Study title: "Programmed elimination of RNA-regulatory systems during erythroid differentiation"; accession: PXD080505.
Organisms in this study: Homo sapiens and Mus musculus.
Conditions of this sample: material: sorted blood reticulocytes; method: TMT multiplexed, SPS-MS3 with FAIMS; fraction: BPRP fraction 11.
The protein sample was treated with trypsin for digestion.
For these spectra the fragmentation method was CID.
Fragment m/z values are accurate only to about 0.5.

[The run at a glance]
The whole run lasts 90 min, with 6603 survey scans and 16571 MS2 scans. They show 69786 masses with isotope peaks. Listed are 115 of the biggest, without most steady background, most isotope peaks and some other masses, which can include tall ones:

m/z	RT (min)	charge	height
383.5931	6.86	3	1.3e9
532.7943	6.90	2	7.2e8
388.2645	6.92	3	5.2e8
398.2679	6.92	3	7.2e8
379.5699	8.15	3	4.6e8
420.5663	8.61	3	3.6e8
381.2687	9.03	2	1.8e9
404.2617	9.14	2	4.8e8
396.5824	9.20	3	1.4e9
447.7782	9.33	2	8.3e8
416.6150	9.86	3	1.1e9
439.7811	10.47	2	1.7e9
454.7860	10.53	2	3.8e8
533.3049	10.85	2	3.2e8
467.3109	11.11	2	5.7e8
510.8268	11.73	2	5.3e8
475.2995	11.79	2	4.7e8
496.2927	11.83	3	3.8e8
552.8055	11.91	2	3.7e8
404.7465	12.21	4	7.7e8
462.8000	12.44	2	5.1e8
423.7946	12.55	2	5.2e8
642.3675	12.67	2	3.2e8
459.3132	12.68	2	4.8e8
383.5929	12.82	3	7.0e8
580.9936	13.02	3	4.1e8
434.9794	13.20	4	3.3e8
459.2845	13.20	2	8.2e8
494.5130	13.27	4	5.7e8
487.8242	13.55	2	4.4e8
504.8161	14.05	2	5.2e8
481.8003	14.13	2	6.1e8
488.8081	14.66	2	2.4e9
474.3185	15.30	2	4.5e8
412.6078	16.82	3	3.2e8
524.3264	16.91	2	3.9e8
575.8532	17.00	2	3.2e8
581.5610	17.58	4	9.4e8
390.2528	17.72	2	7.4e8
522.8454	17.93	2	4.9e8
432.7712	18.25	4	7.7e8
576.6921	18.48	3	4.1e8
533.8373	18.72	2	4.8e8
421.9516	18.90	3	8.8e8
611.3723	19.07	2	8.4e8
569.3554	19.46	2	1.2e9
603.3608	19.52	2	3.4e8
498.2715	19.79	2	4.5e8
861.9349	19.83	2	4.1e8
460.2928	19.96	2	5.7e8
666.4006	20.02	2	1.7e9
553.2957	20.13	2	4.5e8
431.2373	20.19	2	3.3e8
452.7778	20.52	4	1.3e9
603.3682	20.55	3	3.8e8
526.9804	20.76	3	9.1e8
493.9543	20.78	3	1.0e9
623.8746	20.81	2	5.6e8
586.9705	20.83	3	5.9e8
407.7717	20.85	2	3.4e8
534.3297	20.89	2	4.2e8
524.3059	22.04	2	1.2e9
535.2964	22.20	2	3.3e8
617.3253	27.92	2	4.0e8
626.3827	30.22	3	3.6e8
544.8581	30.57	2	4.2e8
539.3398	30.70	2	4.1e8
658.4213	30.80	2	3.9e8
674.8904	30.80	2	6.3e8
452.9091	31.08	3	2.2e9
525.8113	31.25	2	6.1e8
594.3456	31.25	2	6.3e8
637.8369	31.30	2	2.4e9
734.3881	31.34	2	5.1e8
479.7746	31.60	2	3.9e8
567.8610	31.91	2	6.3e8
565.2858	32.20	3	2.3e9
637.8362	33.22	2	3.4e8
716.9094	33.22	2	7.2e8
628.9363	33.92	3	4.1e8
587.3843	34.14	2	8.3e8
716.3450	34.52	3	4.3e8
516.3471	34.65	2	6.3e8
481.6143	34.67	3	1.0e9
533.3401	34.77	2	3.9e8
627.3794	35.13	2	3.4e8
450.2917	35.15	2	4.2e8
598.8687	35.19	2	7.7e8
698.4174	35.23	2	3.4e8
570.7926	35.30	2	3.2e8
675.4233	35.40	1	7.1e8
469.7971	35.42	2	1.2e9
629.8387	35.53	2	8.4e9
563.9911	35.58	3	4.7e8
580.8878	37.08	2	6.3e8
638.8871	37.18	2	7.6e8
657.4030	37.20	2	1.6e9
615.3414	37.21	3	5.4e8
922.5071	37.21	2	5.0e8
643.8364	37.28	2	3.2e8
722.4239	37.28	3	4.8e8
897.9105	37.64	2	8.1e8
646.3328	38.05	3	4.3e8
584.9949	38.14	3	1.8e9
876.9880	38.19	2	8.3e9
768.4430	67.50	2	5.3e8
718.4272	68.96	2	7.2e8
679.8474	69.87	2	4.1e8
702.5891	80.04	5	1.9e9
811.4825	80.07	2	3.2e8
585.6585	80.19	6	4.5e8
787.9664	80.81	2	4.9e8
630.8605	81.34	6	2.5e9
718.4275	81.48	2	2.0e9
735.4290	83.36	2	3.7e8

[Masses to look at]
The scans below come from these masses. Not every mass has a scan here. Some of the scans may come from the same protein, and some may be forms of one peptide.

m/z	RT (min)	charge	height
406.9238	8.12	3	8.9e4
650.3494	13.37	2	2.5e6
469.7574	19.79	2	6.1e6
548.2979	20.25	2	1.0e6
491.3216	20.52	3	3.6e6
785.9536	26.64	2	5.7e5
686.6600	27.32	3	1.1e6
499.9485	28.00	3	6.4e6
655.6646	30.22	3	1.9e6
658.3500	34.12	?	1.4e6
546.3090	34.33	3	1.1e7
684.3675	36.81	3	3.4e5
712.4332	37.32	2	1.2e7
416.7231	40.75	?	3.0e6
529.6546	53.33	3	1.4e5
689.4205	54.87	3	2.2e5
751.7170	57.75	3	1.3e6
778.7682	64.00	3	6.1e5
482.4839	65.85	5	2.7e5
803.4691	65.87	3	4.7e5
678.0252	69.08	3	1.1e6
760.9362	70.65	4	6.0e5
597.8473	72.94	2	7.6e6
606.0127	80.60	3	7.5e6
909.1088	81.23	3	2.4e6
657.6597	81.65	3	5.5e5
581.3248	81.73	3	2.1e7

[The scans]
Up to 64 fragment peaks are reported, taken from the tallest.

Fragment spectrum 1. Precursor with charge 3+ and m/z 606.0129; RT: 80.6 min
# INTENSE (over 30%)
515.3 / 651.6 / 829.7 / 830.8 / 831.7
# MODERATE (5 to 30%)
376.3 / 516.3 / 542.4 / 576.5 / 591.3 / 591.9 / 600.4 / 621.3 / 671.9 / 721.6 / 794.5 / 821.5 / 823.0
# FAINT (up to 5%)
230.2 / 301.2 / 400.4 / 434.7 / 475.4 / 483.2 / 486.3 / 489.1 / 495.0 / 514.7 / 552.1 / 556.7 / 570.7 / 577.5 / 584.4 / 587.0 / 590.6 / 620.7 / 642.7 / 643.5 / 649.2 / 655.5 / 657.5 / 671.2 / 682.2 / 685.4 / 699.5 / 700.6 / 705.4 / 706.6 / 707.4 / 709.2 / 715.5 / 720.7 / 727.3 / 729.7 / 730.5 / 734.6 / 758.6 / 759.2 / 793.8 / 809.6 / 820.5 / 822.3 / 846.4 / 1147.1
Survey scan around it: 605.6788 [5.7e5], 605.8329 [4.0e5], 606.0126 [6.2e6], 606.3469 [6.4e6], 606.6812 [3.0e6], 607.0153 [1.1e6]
Match: (+229.16)-AVDSLLNFETVK(+229.16) with a sodium ion in place of a proton (+21.982 Da) (unlocalised) [0.90]
Source protein: ATP-binding cassette sub-family B member 6 (Abcb6, Q9DC29)
Fragment annotation:
  301.2 b1
  376.3 y1
  400.4 b2
  475.4 y2
  515.3 b3
  516.3 b3 M+1
  576.5 y3
  577.5 y3 M+1
  600.4 prec-H2O(3+)
  651.6 y9(2+)
  758.6 y11(2+)

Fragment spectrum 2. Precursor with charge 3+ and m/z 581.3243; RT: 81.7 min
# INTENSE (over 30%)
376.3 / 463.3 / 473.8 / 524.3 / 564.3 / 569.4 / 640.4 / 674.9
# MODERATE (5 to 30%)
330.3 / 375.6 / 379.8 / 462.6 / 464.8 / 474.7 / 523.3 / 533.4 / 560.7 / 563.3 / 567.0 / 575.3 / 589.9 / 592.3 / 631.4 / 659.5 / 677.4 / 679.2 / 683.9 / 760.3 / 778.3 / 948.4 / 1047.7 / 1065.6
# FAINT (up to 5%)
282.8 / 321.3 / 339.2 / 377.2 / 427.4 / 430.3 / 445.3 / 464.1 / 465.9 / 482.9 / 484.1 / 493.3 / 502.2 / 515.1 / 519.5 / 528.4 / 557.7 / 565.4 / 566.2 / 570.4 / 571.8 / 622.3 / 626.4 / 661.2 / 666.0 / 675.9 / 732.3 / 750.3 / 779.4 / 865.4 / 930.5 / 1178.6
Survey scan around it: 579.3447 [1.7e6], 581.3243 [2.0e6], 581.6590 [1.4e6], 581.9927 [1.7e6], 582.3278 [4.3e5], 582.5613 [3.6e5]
Match: (+229.16)-VM(+15.99)SNVFENLSK(+229.16) [0.90]
Source protein: Centlein (CNTLN, Q9NXG0, Homo sapiens)
Fragment annotation:
  376.3 y1
  377.2 y1 M+1
  445.3 y2-H2O
  463.3 y2
  524.3 y7-H2O(2+)
  533.4 y7(2+)
  563.3 b3
  631.4 b9-H2O(2+)
  640.4 b9(2+)
  674.9 b10-H2O(2+)
  677.4 b4
  683.9 b10(2+)
  1047.7 y7-H2O
  1065.6 y7

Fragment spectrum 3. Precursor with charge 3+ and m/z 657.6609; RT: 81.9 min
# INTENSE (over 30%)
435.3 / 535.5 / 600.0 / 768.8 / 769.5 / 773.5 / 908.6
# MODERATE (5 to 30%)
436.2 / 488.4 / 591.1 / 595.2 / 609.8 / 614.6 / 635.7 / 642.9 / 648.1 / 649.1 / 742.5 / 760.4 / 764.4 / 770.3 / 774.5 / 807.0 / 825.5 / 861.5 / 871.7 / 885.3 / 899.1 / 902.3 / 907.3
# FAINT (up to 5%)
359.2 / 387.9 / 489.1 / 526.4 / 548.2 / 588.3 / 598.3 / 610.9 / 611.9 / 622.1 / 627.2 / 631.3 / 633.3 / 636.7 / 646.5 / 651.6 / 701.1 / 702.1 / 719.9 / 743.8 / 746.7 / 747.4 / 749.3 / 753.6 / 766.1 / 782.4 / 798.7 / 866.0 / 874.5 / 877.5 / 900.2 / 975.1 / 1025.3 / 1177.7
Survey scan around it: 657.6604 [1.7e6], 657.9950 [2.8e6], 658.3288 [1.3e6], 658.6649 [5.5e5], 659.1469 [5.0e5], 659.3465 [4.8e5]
Match: (+229.16)-EELGDEWLTPDLFR + a sodium ion in place of a proton (+21.982 Da) (site open) [0.30] / none of these [0.70]
Source protein: Deoxyribose-phosphate aldolase (Dera, Q91YP3), if the peptide is right
Fragment annotation:
  359.2 b1
  435.3 y3
  436.2 y3 M+1
  488.4 b2
  535.5 y8(2+)
  591.1 y9-H2O(2+)
  600.0 y9(2+)
  642.9 b9-H2O(2+)
  742.5 y12(2+)
  768.8 b11(2+)
  773.5 b5
  774.5 b5 M+1
  807.0 y13(2+)
  825.5 b12(2+)
  899.1 b13(2+)
  902.3 b6

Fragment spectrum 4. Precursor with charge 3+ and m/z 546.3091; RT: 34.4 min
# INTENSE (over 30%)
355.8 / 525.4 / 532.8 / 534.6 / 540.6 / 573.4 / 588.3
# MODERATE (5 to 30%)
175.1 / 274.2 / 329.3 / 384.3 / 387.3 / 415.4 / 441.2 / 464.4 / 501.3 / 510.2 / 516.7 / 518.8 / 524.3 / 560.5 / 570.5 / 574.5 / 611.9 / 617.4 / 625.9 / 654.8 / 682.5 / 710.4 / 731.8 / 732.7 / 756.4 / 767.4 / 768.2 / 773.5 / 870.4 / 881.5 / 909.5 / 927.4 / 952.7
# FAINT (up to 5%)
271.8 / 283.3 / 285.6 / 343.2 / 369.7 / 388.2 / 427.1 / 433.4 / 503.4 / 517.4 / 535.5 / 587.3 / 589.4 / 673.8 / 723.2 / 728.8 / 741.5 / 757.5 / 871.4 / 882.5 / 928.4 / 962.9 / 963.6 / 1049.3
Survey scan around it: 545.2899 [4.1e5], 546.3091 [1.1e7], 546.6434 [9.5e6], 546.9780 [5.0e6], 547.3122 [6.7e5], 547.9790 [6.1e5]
Match: (+229.16)-VTASPANGHWLVR [0.99]
Source protein: Erythroid membrane-associated protein (Ermap, Q9JLN5)
Fragment annotation:
  175.1 y1
  274.2 y2
  329.3 b1
  355.8 y5(2+)
  369.7 b6-H2O(2+)
  384.3 y6(2+)
  387.3 y3
  388.2 y3 M+1
  441.2 y7(2+)
  464.4 b8(2+)
  501.3 b3
  525.4 y9(2+)
  532.8 b9(2+)
  540.6 prec-H2O(3+)
  573.4 y4
  574.5 y4 M+1
  588.3 b4
  589.4 b4 M+1
  625.9 b10(2+)
  654.8 y12(2+)
  682.5 b11(2+)
  710.4 y5
  731.8 b12(2+)
  756.4 b6
  757.5 b6 M+1
  767.4 y6
  768.2 y6 M+1
  870.4 b7
  871.4 b7 M+1
  881.5 y7
  882.5 y7 M+1
  909.5 b8-H2O
  927.4 b8
  928.4 b8 M+1

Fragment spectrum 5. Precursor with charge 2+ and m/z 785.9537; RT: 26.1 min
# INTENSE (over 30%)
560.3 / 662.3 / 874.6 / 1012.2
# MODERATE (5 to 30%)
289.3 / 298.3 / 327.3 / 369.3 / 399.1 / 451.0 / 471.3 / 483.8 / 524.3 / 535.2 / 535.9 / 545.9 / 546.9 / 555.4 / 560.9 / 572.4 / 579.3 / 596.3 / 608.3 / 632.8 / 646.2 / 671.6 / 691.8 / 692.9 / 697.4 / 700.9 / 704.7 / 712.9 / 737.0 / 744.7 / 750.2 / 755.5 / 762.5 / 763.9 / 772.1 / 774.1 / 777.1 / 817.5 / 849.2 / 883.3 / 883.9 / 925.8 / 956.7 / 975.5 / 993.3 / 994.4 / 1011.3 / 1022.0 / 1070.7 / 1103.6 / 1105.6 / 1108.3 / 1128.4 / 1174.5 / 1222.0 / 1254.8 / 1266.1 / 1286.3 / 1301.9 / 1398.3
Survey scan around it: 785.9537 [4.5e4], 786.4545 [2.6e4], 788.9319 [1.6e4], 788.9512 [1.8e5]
Match: VALIAQTGEQPSK(+229.16) [0.99]
Source protein: Protein 4.2 (Epb42, P49222)
Fragment annotation:
  369.3 a4
  560.3 y3
  579.3 b6-NH3
  596.3 b6
  697.4 b7
  700.9 y11(2+)
  777.1 prec-H2O(2+)
  817.5 y5
  874.6 y6
  975.5 y7
  1103.6 y8
  1174.5 y9

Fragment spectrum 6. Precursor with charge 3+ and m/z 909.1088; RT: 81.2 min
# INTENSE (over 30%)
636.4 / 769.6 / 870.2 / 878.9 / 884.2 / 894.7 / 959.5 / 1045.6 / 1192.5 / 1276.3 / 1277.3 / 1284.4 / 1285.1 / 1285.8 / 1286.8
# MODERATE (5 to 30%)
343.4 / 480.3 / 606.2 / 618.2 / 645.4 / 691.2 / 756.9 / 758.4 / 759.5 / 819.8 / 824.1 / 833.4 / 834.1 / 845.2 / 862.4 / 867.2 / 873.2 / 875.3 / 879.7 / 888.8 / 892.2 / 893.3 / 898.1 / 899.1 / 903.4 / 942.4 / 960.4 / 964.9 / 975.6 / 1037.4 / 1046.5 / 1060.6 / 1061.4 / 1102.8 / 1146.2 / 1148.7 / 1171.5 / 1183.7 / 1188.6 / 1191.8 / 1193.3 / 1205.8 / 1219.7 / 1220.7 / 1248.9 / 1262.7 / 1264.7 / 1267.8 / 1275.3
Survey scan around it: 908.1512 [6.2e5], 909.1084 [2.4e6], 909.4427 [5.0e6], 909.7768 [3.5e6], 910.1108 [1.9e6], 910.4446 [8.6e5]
Match: (+229.16)-LSTNLSFSC(+57.02)FEQTPPENSFLR, carrying a sodium ion in place of a proton (+21.982 Da) at an undetermined site [0.90]
Source protein: Protein 4.2 (Epb42, P49222)
Fragment annotation:
  343.4 b1
  480.3 y8(2+)
  636.4 y5
  645.4 b4
  758.4 b5
  769.6 b11(2+)
  824.1 y13(2+)
  833.4 b12(2+)
  862.4 y7
  867.2 y14(2+)
  884.2 b13(2+)
  903.4 prec-H2O(3+)
  942.4 y8-NH3
  959.5 y8
  960.4 y8 M+1
  975.6 b7-NH3 or y16-H2O(2+)
  1045.6 b16(2+)
  1060.6 y9
  1061.4 y9 M+1
  1102.8 b17(2+)
  1146.2 b18(2+)
  1148.7 y19(2+)
  1188.6 y10
  1192.5 y20(2+)
  1219.7 b19(2+)
  1276.3 b20(2+)

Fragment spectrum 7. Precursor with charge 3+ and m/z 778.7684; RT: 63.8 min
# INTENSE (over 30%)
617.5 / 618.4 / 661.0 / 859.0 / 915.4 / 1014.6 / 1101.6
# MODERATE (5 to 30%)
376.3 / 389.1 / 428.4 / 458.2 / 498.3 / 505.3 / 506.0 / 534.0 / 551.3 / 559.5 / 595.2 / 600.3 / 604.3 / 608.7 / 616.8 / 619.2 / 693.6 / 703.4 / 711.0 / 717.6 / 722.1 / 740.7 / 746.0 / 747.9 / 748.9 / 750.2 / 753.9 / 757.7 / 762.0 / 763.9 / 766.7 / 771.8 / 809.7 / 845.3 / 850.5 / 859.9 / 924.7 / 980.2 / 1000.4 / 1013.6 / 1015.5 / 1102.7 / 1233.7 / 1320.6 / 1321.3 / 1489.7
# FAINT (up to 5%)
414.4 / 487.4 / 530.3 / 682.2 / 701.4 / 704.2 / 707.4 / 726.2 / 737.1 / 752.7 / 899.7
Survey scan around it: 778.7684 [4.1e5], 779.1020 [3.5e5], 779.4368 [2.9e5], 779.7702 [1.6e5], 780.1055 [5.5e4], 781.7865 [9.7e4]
Match: (+229.16)-VVMGNNAVSPYQQVIEK(+229.16) [0.99]
Source protein: Eukaryotic translation initiation factor 3 subunit E (Eif3e, P60229)
Fragment annotation:
  376.3 y1
  428.4 b2
  458.2 b7(2+)
  505.3 y2
  551.3 b9(2+)
  559.5 b3
  617.5 y8(2+)
  618.4 y3
  661.0 y9(2+)
  701.4 y10-H2O(2+)
  717.6 y4
  809.7 b13(2+)
  845.3 y5
  859.0 b14(2+)
  915.4 b7 or b15(2+)
  980.2 b16(2+)
  1014.6 b8
  1015.5 b8 M+1
  1101.6 b9
  1102.7 b9 M+1
  1233.7 y8
  1320.6 y9
  1489.7 b12

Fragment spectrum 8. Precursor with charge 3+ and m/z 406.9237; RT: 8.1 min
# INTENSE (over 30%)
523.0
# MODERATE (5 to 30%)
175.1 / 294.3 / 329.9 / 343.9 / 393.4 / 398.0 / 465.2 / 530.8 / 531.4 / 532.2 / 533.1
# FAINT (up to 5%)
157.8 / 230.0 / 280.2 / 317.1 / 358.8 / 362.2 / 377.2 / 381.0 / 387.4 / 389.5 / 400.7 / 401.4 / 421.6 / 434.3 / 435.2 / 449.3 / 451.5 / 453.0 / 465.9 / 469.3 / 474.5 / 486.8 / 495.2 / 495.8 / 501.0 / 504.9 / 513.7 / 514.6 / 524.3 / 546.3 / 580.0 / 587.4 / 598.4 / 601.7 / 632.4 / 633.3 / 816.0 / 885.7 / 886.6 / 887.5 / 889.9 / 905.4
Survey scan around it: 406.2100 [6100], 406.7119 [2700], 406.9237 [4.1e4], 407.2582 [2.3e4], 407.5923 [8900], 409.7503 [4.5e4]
Match: (+229.16)-K(+229.16)VVGSDR [0.99]
Source protein: Protein 4.2 (Epb42, P49222)
Fragment annotation:
  175.1 y1
  294.3 b1(2+)
  343.9 b2(2+)
  393.4 b3(2+)
  465.2 b5(2+)
  523.0 b6(2+)
  533.1 y5

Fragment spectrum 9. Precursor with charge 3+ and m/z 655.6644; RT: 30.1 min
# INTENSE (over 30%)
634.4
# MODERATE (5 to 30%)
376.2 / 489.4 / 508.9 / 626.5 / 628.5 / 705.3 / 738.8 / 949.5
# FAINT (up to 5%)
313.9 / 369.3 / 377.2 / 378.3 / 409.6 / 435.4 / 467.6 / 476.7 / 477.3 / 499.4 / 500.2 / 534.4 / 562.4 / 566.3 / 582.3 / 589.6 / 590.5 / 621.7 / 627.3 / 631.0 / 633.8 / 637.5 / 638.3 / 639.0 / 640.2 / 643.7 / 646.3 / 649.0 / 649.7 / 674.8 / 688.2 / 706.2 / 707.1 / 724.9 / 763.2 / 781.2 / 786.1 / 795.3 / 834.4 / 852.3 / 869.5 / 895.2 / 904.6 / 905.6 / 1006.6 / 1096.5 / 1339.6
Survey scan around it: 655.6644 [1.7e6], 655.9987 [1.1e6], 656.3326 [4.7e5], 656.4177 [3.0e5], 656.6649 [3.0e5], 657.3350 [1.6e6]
Match: (+229.16)-FNVDEDM(+15.99)NEHIK(+229.16) [0.99]
Source protein: S-adenosylmethionine-dependent nucleotide dehydratase RSAD2 (Rsad2, Q8CBB9)
Fragment annotation:
  313.9 y3(2+)
  376.2 y1
  489.4 y2
  508.9 y6(2+)
  590.5 b3
  626.5 y3
  627.3 y3 M+1
  631.0 y8(2+)
  649.7 prec-H2O(3+)
  705.3 b4
  706.2 b4 M+1
  738.8 b10(2+)
  834.4 b5
  949.5 b6
  1096.5 b7

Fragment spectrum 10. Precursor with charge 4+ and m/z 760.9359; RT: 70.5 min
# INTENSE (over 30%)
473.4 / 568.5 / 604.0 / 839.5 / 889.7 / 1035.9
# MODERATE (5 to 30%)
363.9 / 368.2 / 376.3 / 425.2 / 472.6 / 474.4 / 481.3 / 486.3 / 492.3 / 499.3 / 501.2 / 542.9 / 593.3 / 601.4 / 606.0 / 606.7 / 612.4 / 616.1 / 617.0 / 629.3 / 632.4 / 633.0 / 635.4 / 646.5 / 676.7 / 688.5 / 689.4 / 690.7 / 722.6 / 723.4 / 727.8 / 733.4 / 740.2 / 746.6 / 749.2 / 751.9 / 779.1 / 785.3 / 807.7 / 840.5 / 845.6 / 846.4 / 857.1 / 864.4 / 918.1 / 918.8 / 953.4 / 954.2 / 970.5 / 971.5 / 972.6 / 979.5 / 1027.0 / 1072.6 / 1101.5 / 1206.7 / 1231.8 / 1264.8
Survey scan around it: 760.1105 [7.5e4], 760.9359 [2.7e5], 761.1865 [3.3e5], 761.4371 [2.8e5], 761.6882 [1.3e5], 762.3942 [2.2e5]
Match: (+229.16)-ATVQPLPQAAGPSNQPGLLPSVSQPK(+229.16) [0.99]
Source protein: AP2-associated protein kinase 1 (Aak1, Q3UHJ0)
Fragment annotation:
  376.3 y1
  473.4 y2
  474.4 y2 M+1
  486.3 y7(2+)
  501.2 b3
  542.9 y8(2+)
  568.5 b9(2+)
  601.4 y3
  604.0 b10(2+)
  629.3 b4
  632.4 b11(2+)
  688.5 y4
  689.4 y4 M+1
  839.5 b6
  840.5 b6 M+1
  845.6 b15(2+)
  889.7 y15(2+)
  918.1 y16(2+)
  971.5 y7
  972.6 y7 M+1
  1035.9 b19(2+)
  1101.5 y20(2+)
  1206.7 b10 or y22(2+)

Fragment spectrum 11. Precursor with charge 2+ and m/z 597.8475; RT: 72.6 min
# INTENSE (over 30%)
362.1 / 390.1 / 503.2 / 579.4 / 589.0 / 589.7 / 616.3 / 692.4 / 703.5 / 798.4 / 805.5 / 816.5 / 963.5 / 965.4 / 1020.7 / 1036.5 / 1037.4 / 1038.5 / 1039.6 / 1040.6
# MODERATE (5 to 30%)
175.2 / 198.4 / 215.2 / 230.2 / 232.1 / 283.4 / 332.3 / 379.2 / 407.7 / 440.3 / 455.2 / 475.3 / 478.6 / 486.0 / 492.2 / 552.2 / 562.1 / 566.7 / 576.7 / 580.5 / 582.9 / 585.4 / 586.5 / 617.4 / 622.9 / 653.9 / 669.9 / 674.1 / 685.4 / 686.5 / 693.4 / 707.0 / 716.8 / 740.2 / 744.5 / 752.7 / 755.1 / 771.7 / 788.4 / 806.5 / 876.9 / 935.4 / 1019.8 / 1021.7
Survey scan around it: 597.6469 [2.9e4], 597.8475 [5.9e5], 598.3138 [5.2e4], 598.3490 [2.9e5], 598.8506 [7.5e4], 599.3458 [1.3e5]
Match: (+229.16)-C(+57.02)IISIFGR [0.99]
Source protein: Protein 4.2 (Epb42, P49222)
Fragment annotation:
  175.2 y1
  232.1 y2
  362.1 a1
  379.2 y3
  390.1 b1
  475.3 a2
  492.2 y4
  503.2 b2
  579.4 y5
  589.0 prec-H2O(2+)
  589.7 prec-NH3(2+)
  616.3 b3
  617.4 b3 M+1
  685.4 b4-H2O
  686.5 b4-H2O M+1
  692.4 y6
  693.4 y6 M+1
  703.5 b4
  788.4 y7-NH3 or a5
  798.4 b5-H2O
  805.5 y7
  806.5 y7 M+1
  816.5 b5
  963.5 b6
  1020.7 b7
  1021.7 b7 M+1

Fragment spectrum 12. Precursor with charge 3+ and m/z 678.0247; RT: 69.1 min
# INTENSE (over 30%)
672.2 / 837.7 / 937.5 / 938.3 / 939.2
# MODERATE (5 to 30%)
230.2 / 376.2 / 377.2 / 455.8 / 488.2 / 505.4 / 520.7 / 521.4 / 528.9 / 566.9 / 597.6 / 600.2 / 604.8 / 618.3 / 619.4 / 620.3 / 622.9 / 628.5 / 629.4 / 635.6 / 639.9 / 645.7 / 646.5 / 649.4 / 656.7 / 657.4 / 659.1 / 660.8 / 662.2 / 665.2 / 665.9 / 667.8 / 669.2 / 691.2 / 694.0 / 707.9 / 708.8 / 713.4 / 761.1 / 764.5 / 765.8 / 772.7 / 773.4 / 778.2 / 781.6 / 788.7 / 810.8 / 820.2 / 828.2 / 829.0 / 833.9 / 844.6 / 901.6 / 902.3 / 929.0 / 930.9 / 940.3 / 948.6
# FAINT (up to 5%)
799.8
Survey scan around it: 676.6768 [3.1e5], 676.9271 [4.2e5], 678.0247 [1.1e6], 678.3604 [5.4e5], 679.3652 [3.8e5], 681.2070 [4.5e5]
Match: (+229.16)-EEQFNVLSSELEK(+229.16) plus a sodium ion in place of a proton (+21.982 Da), site not determined [0.90]
Source protein: CAP-Gly domain-containing linker protein 1 (Clip1, Q922J3)
Fragment annotation:
  376.2 y1
  377.2 y1 M+1
  488.2 b2
  505.4 y2
  528.9 y7(2+)
  600.2 y3-H2O
  618.3 y3
  619.4 y3 M+1
  635.6 y9(2+)
  672.2 prec-H2O(3+)
  707.9 b10(2+)
  837.7 y12(2+)

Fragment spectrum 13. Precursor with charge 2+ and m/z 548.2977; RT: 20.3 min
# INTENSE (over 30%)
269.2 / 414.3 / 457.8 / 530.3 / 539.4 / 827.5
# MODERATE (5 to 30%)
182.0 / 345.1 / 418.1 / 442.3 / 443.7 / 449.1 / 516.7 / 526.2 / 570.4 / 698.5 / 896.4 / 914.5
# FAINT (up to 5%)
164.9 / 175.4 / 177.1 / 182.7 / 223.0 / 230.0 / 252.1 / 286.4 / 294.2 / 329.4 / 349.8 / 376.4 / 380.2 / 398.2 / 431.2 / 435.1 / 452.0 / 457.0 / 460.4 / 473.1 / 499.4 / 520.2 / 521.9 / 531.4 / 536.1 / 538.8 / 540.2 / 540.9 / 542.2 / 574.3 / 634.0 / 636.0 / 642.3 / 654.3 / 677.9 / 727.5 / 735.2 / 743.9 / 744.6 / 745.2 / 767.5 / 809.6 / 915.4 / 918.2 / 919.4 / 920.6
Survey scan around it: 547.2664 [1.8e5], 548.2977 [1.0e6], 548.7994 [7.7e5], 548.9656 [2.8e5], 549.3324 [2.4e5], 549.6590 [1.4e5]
Match: (+229.16)-VIQQESY [0.99]
Source protein: Eukaryotic translation initiation factor 3 subunit E (Eif3e, P60229)
Fragment annotation:
  182.0 y1
  269.2 y2
  380.2 y3-H2O
  398.2 y3
  414.3 a2
  442.3 b2
  526.2 y4
  539.4 prec-H2O(2+)
  570.4 b3
  654.3 y5
  698.5 b4
  767.5 y6
  809.6 b5-H2O
  827.5 b5
  914.5 b6
  915.4 b6 M+1

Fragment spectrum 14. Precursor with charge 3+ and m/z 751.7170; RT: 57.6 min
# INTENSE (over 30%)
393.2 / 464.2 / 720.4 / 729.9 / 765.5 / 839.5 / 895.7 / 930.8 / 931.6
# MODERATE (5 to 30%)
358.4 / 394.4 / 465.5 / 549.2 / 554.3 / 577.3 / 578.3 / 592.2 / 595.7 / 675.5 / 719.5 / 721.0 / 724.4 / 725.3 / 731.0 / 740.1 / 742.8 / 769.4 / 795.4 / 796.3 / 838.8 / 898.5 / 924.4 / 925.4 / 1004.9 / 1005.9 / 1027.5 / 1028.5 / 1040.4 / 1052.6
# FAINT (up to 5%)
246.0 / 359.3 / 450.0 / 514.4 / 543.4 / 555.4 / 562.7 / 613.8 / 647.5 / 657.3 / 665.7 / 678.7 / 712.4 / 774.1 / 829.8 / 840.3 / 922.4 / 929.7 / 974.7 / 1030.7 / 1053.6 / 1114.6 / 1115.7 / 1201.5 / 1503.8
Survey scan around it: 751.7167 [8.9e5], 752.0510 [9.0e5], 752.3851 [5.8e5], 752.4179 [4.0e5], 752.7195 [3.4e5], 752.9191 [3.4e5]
Match: (+229.16)-QPVSQEESSQEAFIAFAR [0.99]
Source protein: Elongation factor-like GTPase 1 (Efl1, Q8C0D5)
Fragment annotation:
  358.4 b1
  359.3 b1 M+1
  393.2 y3
  394.4 y3 M+1
  464.2 y4
  554.3 b3
  555.4 b3 M+1
  577.3 y5
  578.3 y5 M+1
  592.2 b9-H2O(2+)
  613.8 y11(2+)
  724.4 y6
  725.3 y6 M+1
  729.9 b11(2+)
  742.8 y13(2+)
  765.5 b12(2+)
  769.4 b5
  795.4 y7
  796.3 y7 M+1
  838.8 b13(2+)
  895.7 b14(2+)
  898.5 b6
  924.4 y8
  930.8 b15(2+)
  1004.9 b16(2+)
  1027.5 b7
  1028.5 b7 M+1
  1040.4 b17(2+)
  1052.6 y9
  1053.6 y9 M+1
  1114.6 b8
  1201.5 b9

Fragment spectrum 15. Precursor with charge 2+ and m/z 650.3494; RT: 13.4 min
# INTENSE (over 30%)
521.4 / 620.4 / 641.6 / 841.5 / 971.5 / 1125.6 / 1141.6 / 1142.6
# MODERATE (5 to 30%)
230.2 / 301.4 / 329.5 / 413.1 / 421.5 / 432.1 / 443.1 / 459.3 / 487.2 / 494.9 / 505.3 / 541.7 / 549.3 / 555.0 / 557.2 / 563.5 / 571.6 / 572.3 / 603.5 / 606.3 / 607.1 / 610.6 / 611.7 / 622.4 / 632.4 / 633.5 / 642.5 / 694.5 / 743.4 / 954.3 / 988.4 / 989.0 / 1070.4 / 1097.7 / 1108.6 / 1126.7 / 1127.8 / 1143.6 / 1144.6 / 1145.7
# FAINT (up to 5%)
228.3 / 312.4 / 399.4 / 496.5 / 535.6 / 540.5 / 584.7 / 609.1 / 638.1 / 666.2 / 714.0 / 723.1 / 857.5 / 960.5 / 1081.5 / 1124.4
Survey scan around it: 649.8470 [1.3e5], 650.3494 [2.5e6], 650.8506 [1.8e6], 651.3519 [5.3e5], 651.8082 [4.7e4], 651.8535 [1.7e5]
Match: (+229.16)-VNNHFFHR [0.99]
Source protein: Phosphatidylinositol 5-phosphate 4-kinase type-2 gamma (Pip4k2c, Q91XU3)
Fragment annotation:
  301.4 a1
  459.3 y3
  563.5 b7(2+)
  606.3 y4
  607.1 y4 M+1
  641.6 prec-H2O(2+)
  694.5 b4
  743.4 y5
  841.5 b5
  857.5 y6
  971.5 y7
  1108.6 b7-NH3
  1125.6 b7
  1126.7 b7 M+1

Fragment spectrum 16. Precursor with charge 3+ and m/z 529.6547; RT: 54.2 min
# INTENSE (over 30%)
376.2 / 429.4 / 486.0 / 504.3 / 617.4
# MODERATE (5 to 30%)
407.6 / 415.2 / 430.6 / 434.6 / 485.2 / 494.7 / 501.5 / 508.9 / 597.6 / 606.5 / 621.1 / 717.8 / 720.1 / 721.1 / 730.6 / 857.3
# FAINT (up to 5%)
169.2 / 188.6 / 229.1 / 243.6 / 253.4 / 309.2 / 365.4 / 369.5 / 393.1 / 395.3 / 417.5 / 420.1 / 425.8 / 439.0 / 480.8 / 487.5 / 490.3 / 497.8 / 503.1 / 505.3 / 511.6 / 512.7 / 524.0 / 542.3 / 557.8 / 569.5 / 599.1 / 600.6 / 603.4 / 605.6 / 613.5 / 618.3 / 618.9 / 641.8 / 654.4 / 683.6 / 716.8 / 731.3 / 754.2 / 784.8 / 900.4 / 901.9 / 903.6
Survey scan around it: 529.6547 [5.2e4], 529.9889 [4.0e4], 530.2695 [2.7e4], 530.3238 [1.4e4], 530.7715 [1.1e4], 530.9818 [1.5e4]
Match: (+229.16)-YPMVHLLQK(+229.16) [0.99]
Source protein: DENN domain containing 4A (Dennd4a, E9Q8V6)
Fragment annotation:
  376.2 y1
  393.1 b1
  429.4 b5(2+)
  434.6 y5(2+)
  486.0 b6(2+)
  490.3 b2
  504.3 y2
  505.3 y2 M+1
  542.3 b7(2+)
  606.5 b8(2+)
  617.4 y3
  618.3 y3 M+1
  621.1 b3
  720.1 b4
  721.1 b4 M+1
  730.6 y4
  857.3 b5

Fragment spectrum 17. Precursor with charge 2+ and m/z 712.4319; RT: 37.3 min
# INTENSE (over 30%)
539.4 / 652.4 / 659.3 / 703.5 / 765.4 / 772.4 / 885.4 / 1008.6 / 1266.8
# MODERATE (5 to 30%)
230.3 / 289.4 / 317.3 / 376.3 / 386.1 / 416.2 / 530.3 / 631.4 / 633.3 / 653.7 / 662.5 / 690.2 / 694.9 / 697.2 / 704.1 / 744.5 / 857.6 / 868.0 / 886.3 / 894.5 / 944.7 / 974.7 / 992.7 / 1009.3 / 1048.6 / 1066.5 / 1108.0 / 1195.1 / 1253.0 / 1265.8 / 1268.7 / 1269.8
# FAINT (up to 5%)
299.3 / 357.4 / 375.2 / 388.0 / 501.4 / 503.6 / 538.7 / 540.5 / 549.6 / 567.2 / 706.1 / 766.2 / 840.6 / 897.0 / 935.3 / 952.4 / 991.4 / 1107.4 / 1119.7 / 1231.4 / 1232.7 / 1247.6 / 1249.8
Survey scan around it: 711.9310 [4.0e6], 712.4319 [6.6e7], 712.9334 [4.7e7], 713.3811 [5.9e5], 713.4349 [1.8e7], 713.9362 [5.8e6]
Match: (+229.16)-SVNELIYK(+229.16) [0.99]
Source protein: Large ribosomal subunit protein uL30 (Rpl7, P14148)
Fragment annotation:
  317.3 b1
  376.3 y1
  416.2 b2
  530.3 b3
  539.4 y2
  540.5 y2 M+1
  631.4 a4
  652.4 y3
  659.3 b4
  703.5 prec-H2O(2+)
  744.5 a5
  765.4 y4
  772.4 b5
  857.6 a6
  885.4 b6
  886.3 b6 M+1
  894.5 y5
  1008.6 y6
  1048.6 b7

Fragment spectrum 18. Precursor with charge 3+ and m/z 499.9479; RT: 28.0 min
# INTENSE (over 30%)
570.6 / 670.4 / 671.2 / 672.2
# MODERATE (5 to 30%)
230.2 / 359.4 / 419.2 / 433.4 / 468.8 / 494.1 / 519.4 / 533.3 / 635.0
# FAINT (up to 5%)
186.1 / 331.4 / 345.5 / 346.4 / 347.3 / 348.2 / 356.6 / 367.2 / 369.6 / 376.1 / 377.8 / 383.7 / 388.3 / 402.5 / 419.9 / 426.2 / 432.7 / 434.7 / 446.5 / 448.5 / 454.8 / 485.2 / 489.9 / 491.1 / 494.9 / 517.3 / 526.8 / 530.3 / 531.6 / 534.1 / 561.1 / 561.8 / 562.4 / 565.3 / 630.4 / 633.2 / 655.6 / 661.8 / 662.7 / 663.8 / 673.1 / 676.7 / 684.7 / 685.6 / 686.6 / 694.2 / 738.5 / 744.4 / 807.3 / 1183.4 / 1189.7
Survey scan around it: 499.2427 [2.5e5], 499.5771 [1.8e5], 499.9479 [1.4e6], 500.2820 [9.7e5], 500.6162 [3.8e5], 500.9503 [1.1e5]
Match: (+229.16)-ESAINVAEGK(+229.16) with a sodium ion in place of a proton (+21.982 Da); the site is not settled [0.90]
Source protein: Stomatin-like protein 2, mitochondrial (Stoml2, Q99JB2)
Fragment annotation:
  331.4 a1
  359.4 b1 or y1-NH3
  377.8 y5(2+)
  433.4 y2
  434.7 y6(2+)
  446.5 b2
  494.1 prec-H2O(3+)
  517.3 b3
  533.3 b8(2+)
  570.6 y9(2+)
  744.4 b5

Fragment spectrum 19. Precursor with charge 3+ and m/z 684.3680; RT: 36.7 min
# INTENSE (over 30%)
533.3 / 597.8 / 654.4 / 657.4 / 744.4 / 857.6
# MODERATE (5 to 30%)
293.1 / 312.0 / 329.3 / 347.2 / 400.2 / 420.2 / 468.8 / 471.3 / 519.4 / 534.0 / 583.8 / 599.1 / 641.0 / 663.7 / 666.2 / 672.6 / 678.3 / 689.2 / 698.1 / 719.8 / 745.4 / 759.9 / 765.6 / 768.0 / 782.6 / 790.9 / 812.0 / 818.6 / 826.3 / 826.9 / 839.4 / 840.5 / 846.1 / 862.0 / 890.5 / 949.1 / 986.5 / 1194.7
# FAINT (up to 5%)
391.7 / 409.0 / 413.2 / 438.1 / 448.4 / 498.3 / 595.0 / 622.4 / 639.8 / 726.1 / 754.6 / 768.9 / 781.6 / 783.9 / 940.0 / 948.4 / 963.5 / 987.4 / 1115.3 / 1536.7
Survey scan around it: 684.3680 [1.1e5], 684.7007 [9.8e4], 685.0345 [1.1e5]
Match: (+229.16)-REVPAGPEELSWAAGPR [0.99]
Source protein: ATP-binding cassette sub-family B member 6 (Abcb6, Q9DC29)
Fragment annotation:
  329.3 y3 or y6(2+)
  391.7 b5(2+)
  400.2 y4
  468.8 b7(2+)
  471.3 y5
  498.3 b2-NH3
  533.3 b8(2+)
  597.8 b9(2+)
  654.4 b10(2+)
  657.4 y6
  678.3 prec-H2O(3+)
  698.1 b11(2+)
  719.8 y14(2+)
  744.4 y7
  745.4 y7 M+1
  759.9 y15-H2O(2+)
  790.9 b12(2+)
  826.9 b13(2+)
  839.4 b6 or y8-H2O
  857.6 y8
  862.0 b14(2+)
  890.5 b15(2+)
  986.5 y9
  987.4 y9 M+1
  1194.7 b9
  1536.7 y15

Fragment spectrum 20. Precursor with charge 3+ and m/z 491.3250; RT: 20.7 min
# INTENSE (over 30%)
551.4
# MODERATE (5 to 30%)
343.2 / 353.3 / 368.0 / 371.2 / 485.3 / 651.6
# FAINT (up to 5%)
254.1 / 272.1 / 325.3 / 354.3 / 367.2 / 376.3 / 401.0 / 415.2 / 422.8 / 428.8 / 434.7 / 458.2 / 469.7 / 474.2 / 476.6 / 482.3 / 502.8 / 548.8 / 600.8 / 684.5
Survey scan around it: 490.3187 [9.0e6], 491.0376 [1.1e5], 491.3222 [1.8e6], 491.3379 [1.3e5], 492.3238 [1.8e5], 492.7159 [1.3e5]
Match: VATVPGTLK(+229.16)K(+229.16) [0.99]
Source protein: Large ribosomal subunit protein uL30 (Rpl7, P14148)
Fragment annotation:
  343.2 a4
  353.3 b4-H2O
  354.3 b4-H2O M+1
  371.2 b4
  376.3 y1
  434.7 y8(3+)
  485.3 prec-H2O(3+)
  551.4 y6(2+)
  651.6 y8(2+)

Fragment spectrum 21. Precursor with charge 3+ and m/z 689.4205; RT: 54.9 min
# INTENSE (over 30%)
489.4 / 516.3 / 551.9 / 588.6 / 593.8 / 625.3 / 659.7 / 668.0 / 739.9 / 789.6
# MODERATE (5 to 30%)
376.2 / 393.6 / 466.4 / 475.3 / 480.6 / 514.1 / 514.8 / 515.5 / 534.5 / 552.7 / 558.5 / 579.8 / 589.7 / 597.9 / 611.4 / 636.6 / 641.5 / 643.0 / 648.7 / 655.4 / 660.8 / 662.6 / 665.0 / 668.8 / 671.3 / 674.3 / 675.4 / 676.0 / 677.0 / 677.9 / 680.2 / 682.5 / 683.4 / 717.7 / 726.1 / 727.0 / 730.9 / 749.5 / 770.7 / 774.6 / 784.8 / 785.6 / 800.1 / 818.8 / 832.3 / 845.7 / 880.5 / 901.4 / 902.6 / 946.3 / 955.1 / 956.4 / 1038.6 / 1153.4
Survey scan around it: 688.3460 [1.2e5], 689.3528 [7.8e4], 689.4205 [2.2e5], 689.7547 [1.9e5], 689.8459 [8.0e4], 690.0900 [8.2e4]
Match: (+229.16)-K(+229.16)QVVDSAYEVIK(+229.16) [0.99]
Source protein: L-lactate dehydrogenase A chain (Ldha, P06151)
Fragment annotation:
  376.2 y1
  489.4 y2
  514.8 b5(2+)
  558.5 b6(2+)
  588.6 y3
  589.7 y3 M+1
  593.8 b7(2+)
  717.7 y4
  739.9 b9(2+)
  789.6 b10(2+)
  880.5 y5
  1038.6 y7

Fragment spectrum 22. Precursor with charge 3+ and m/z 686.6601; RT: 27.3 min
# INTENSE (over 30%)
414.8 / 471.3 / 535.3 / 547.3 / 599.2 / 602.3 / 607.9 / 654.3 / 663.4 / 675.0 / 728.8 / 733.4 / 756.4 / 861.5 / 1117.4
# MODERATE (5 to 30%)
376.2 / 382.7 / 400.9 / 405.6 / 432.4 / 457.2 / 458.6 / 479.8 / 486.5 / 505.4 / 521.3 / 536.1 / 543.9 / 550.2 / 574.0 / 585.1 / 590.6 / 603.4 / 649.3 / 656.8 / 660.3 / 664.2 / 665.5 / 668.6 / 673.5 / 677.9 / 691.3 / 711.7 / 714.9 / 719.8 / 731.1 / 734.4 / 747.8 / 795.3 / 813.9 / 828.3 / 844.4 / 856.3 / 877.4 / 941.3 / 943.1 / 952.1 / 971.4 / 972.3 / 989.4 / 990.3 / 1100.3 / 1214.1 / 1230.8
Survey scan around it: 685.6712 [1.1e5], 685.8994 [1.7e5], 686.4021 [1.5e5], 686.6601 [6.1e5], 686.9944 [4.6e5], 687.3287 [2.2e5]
Match: (+229.16)-SDDGSHLQQQMPWGSR [0.99]
Source protein: DENN domain containing 4A (Dennd4a, E9Q8V6)
Fragment annotation:
  414.8 b6(2+)
  471.3 b7(2+)
  505.4 y4
  535.3 b8(2+)
  547.3 b3
  550.2 y9-H2O(2+)
  599.2 b9(2+)
  602.3 y5
  603.4 y5 M+1
  654.3 b10-H2O(2+)
  663.4 b10(2+)
  691.3 b5
  728.8 b11(2+)
  733.4 y6
  734.4 y6 M+1
  756.4 y13(2+)
  813.9 y14(2+)
  828.3 b6
  844.4 y7-NH3
  861.5 y7
  941.3 b7
  971.4 y8-H2O
  989.4 y8
  990.3 y8 M+1
  1117.4 y9

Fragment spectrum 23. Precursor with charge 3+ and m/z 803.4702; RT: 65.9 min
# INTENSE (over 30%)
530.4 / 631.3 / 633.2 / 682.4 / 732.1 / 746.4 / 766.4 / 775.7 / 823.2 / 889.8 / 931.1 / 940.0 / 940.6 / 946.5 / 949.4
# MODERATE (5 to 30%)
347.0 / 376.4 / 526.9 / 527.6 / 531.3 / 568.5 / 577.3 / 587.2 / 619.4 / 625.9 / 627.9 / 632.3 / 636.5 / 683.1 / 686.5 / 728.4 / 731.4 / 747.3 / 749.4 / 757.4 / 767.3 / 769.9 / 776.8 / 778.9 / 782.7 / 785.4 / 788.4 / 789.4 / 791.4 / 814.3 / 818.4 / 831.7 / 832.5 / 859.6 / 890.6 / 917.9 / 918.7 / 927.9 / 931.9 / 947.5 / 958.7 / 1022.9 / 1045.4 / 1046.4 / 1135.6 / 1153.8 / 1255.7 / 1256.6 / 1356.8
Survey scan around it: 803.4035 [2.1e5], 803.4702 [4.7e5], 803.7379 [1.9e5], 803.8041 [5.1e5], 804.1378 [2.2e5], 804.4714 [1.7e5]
Match: (+229.16)-RESHSILTPLVSLDTPGK(+229.16) [0.99]
Source protein: Glyoxalase domain-containing protein 4 (Glod4, Q9CPV4)
Fragment annotation:
  376.4 y1
  526.9 b7(2+)
  530.4 y3
  531.3 y3 M+1
  577.3 b8(2+)
  619.4 y10-H2O(2+)
  625.9 b9(2+)
  631.3 y4
  632.3 y4 M+1
  682.4 b10(2+)
  728.4 y5-H2O
  732.1 b11(2+)
  746.4 y5
  747.3 y5 M+1
  766.4 b12-H2O(2+)
  775.7 b12(2+)
  823.2 b13-H2O(2+)
  832.5 b13(2+)
  859.6 y6
  889.8 b14(2+)
  931.1 b15-H2O(2+)
  940.0 b15(2+)
  946.5 y7
  1135.6 b8-H2O
  1153.8 b8
  1255.7 y10
  1256.6 y10 M+1
  1356.8 y11

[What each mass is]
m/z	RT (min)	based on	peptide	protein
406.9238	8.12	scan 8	(+229.16)-K(+229.16)VVGSDR	Epb42
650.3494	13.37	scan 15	(+229.16)-VNNHFFHR	Pip4k2c
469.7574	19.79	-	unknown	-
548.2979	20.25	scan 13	(+229.16)-VIQQESY	Eif3e
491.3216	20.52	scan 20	VATVPGTLK(+229.16)K(+229.16)	Rpl7
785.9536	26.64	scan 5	VALIAQTGEQPSK(+229.16)	Epb42
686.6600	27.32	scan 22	(+229.16)-SDDGSHLQQQMPWGSR	Dennd4a
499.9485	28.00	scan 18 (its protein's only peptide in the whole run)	(+229.16)-ESAINVAEGK(+229.16) and a sodium ion in place of a proton (+21.982 Da), position not fixed by the fragments	Stoml2 (rests on one peptide)
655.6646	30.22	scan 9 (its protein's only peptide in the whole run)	(+229.16)-FNVDEDM(+15.99)NEHIK(+229.16)	Rsad2 (rests on one peptide)
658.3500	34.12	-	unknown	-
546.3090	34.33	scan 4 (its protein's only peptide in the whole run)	(+229.16)-VTASPANGHWLVR	Ermap (rests on one peptide)
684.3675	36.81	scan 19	(+229.16)-REVPAGPEELSWAAGPR	Abcb6
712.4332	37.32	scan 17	(+229.16)-SVNELIYK(+229.16)	Rpl7
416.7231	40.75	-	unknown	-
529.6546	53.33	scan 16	(+229.16)-YPMVHLLQK(+229.16)	Dennd4a
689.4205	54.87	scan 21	(+229.16)-K(+229.16)QVVDSAYEVIK(+229.16)	Ldha
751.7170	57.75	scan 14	(+229.16)-QPVSQEESSQEAFIAFAR	Efl1
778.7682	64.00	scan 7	(+229.16)-VVMGNNAVSPYQQVIEK(+229.16)	Eif3e
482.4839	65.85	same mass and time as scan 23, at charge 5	(+229.16)-RESHSILTPLVSLDTPGK(+229.16)	Glod4
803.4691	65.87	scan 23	(+229.16)-RESHSILTPLVSLDTPGK(+229.16)	Glod4
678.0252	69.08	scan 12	(+229.16)-EEQFNVLSSELEK(+229.16), carrying a sodium ion in place of a proton (+21.982 Da) at an undetermined site	Clip1
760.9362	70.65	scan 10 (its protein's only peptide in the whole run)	(+229.16)-ATVQPLPQAAGPSNQPGLLPSVSQPK(+229.16)	Aak1 (rests on one peptide)
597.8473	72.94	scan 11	(+229.16)-C(+57.02)IISIFGR	Epb42
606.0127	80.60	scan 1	(+229.16)-AVDSLLNFETVK(+229.16), carrying a sodium ion in place of a proton (+21.982 Da) at an undetermined site	Abcb6
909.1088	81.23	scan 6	(+229.16)-LSTNLSFSC(+57.02)FEQTPPENSFLR and a sodium ion in place of a proton (+21.982 Da), position not fixed by the fragments	Epb42
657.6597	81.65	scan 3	(+229.16)-EELGDEWLTPDLFR with a sodium ion in place of a proton (+21.982 Da); the site is not settled (only a guess)	Dera, if the peptide is right
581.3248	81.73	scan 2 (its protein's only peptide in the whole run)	(+229.16)-VM(+15.99)SNVFENLSK(+229.16)	CNTLN (rests on one peptide)

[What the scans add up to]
- Scans 1 and 19: 2 peptides of ATP-binding cassette sub-family B member 6 (Abcb6, Q9DC29). These scans cover residues 53-69 and 453-464 of its 842 residues.
- Scans 5, 6, 8 and 11: 4 peptides of Protein 4.2 (Epb42, P49222). These scans cover residues 59-71, 421-427, 543-563 and 621-628 of its 691 residues.
- Scans 7 and 13: 2 peptides of Eukaryotic translation initiation factor 3 subunit E (Eif3e, P60229). These scans cover residues 280-286 and 391-407 of its 445 residues.
- Scans 16 and 22: 2 peptides of DENN domain containing 4A (Dennd4a, E9Q8V6). These scans cover residues 1016-1031 and 1752-1760 of its 1869 residues.
- Scans 17 and 20: 2 peptides of Large ribosomal subunit protein uL30 (Rpl7, P14148). These scans cover residues 11-20 and 171-178 of its 270 residues.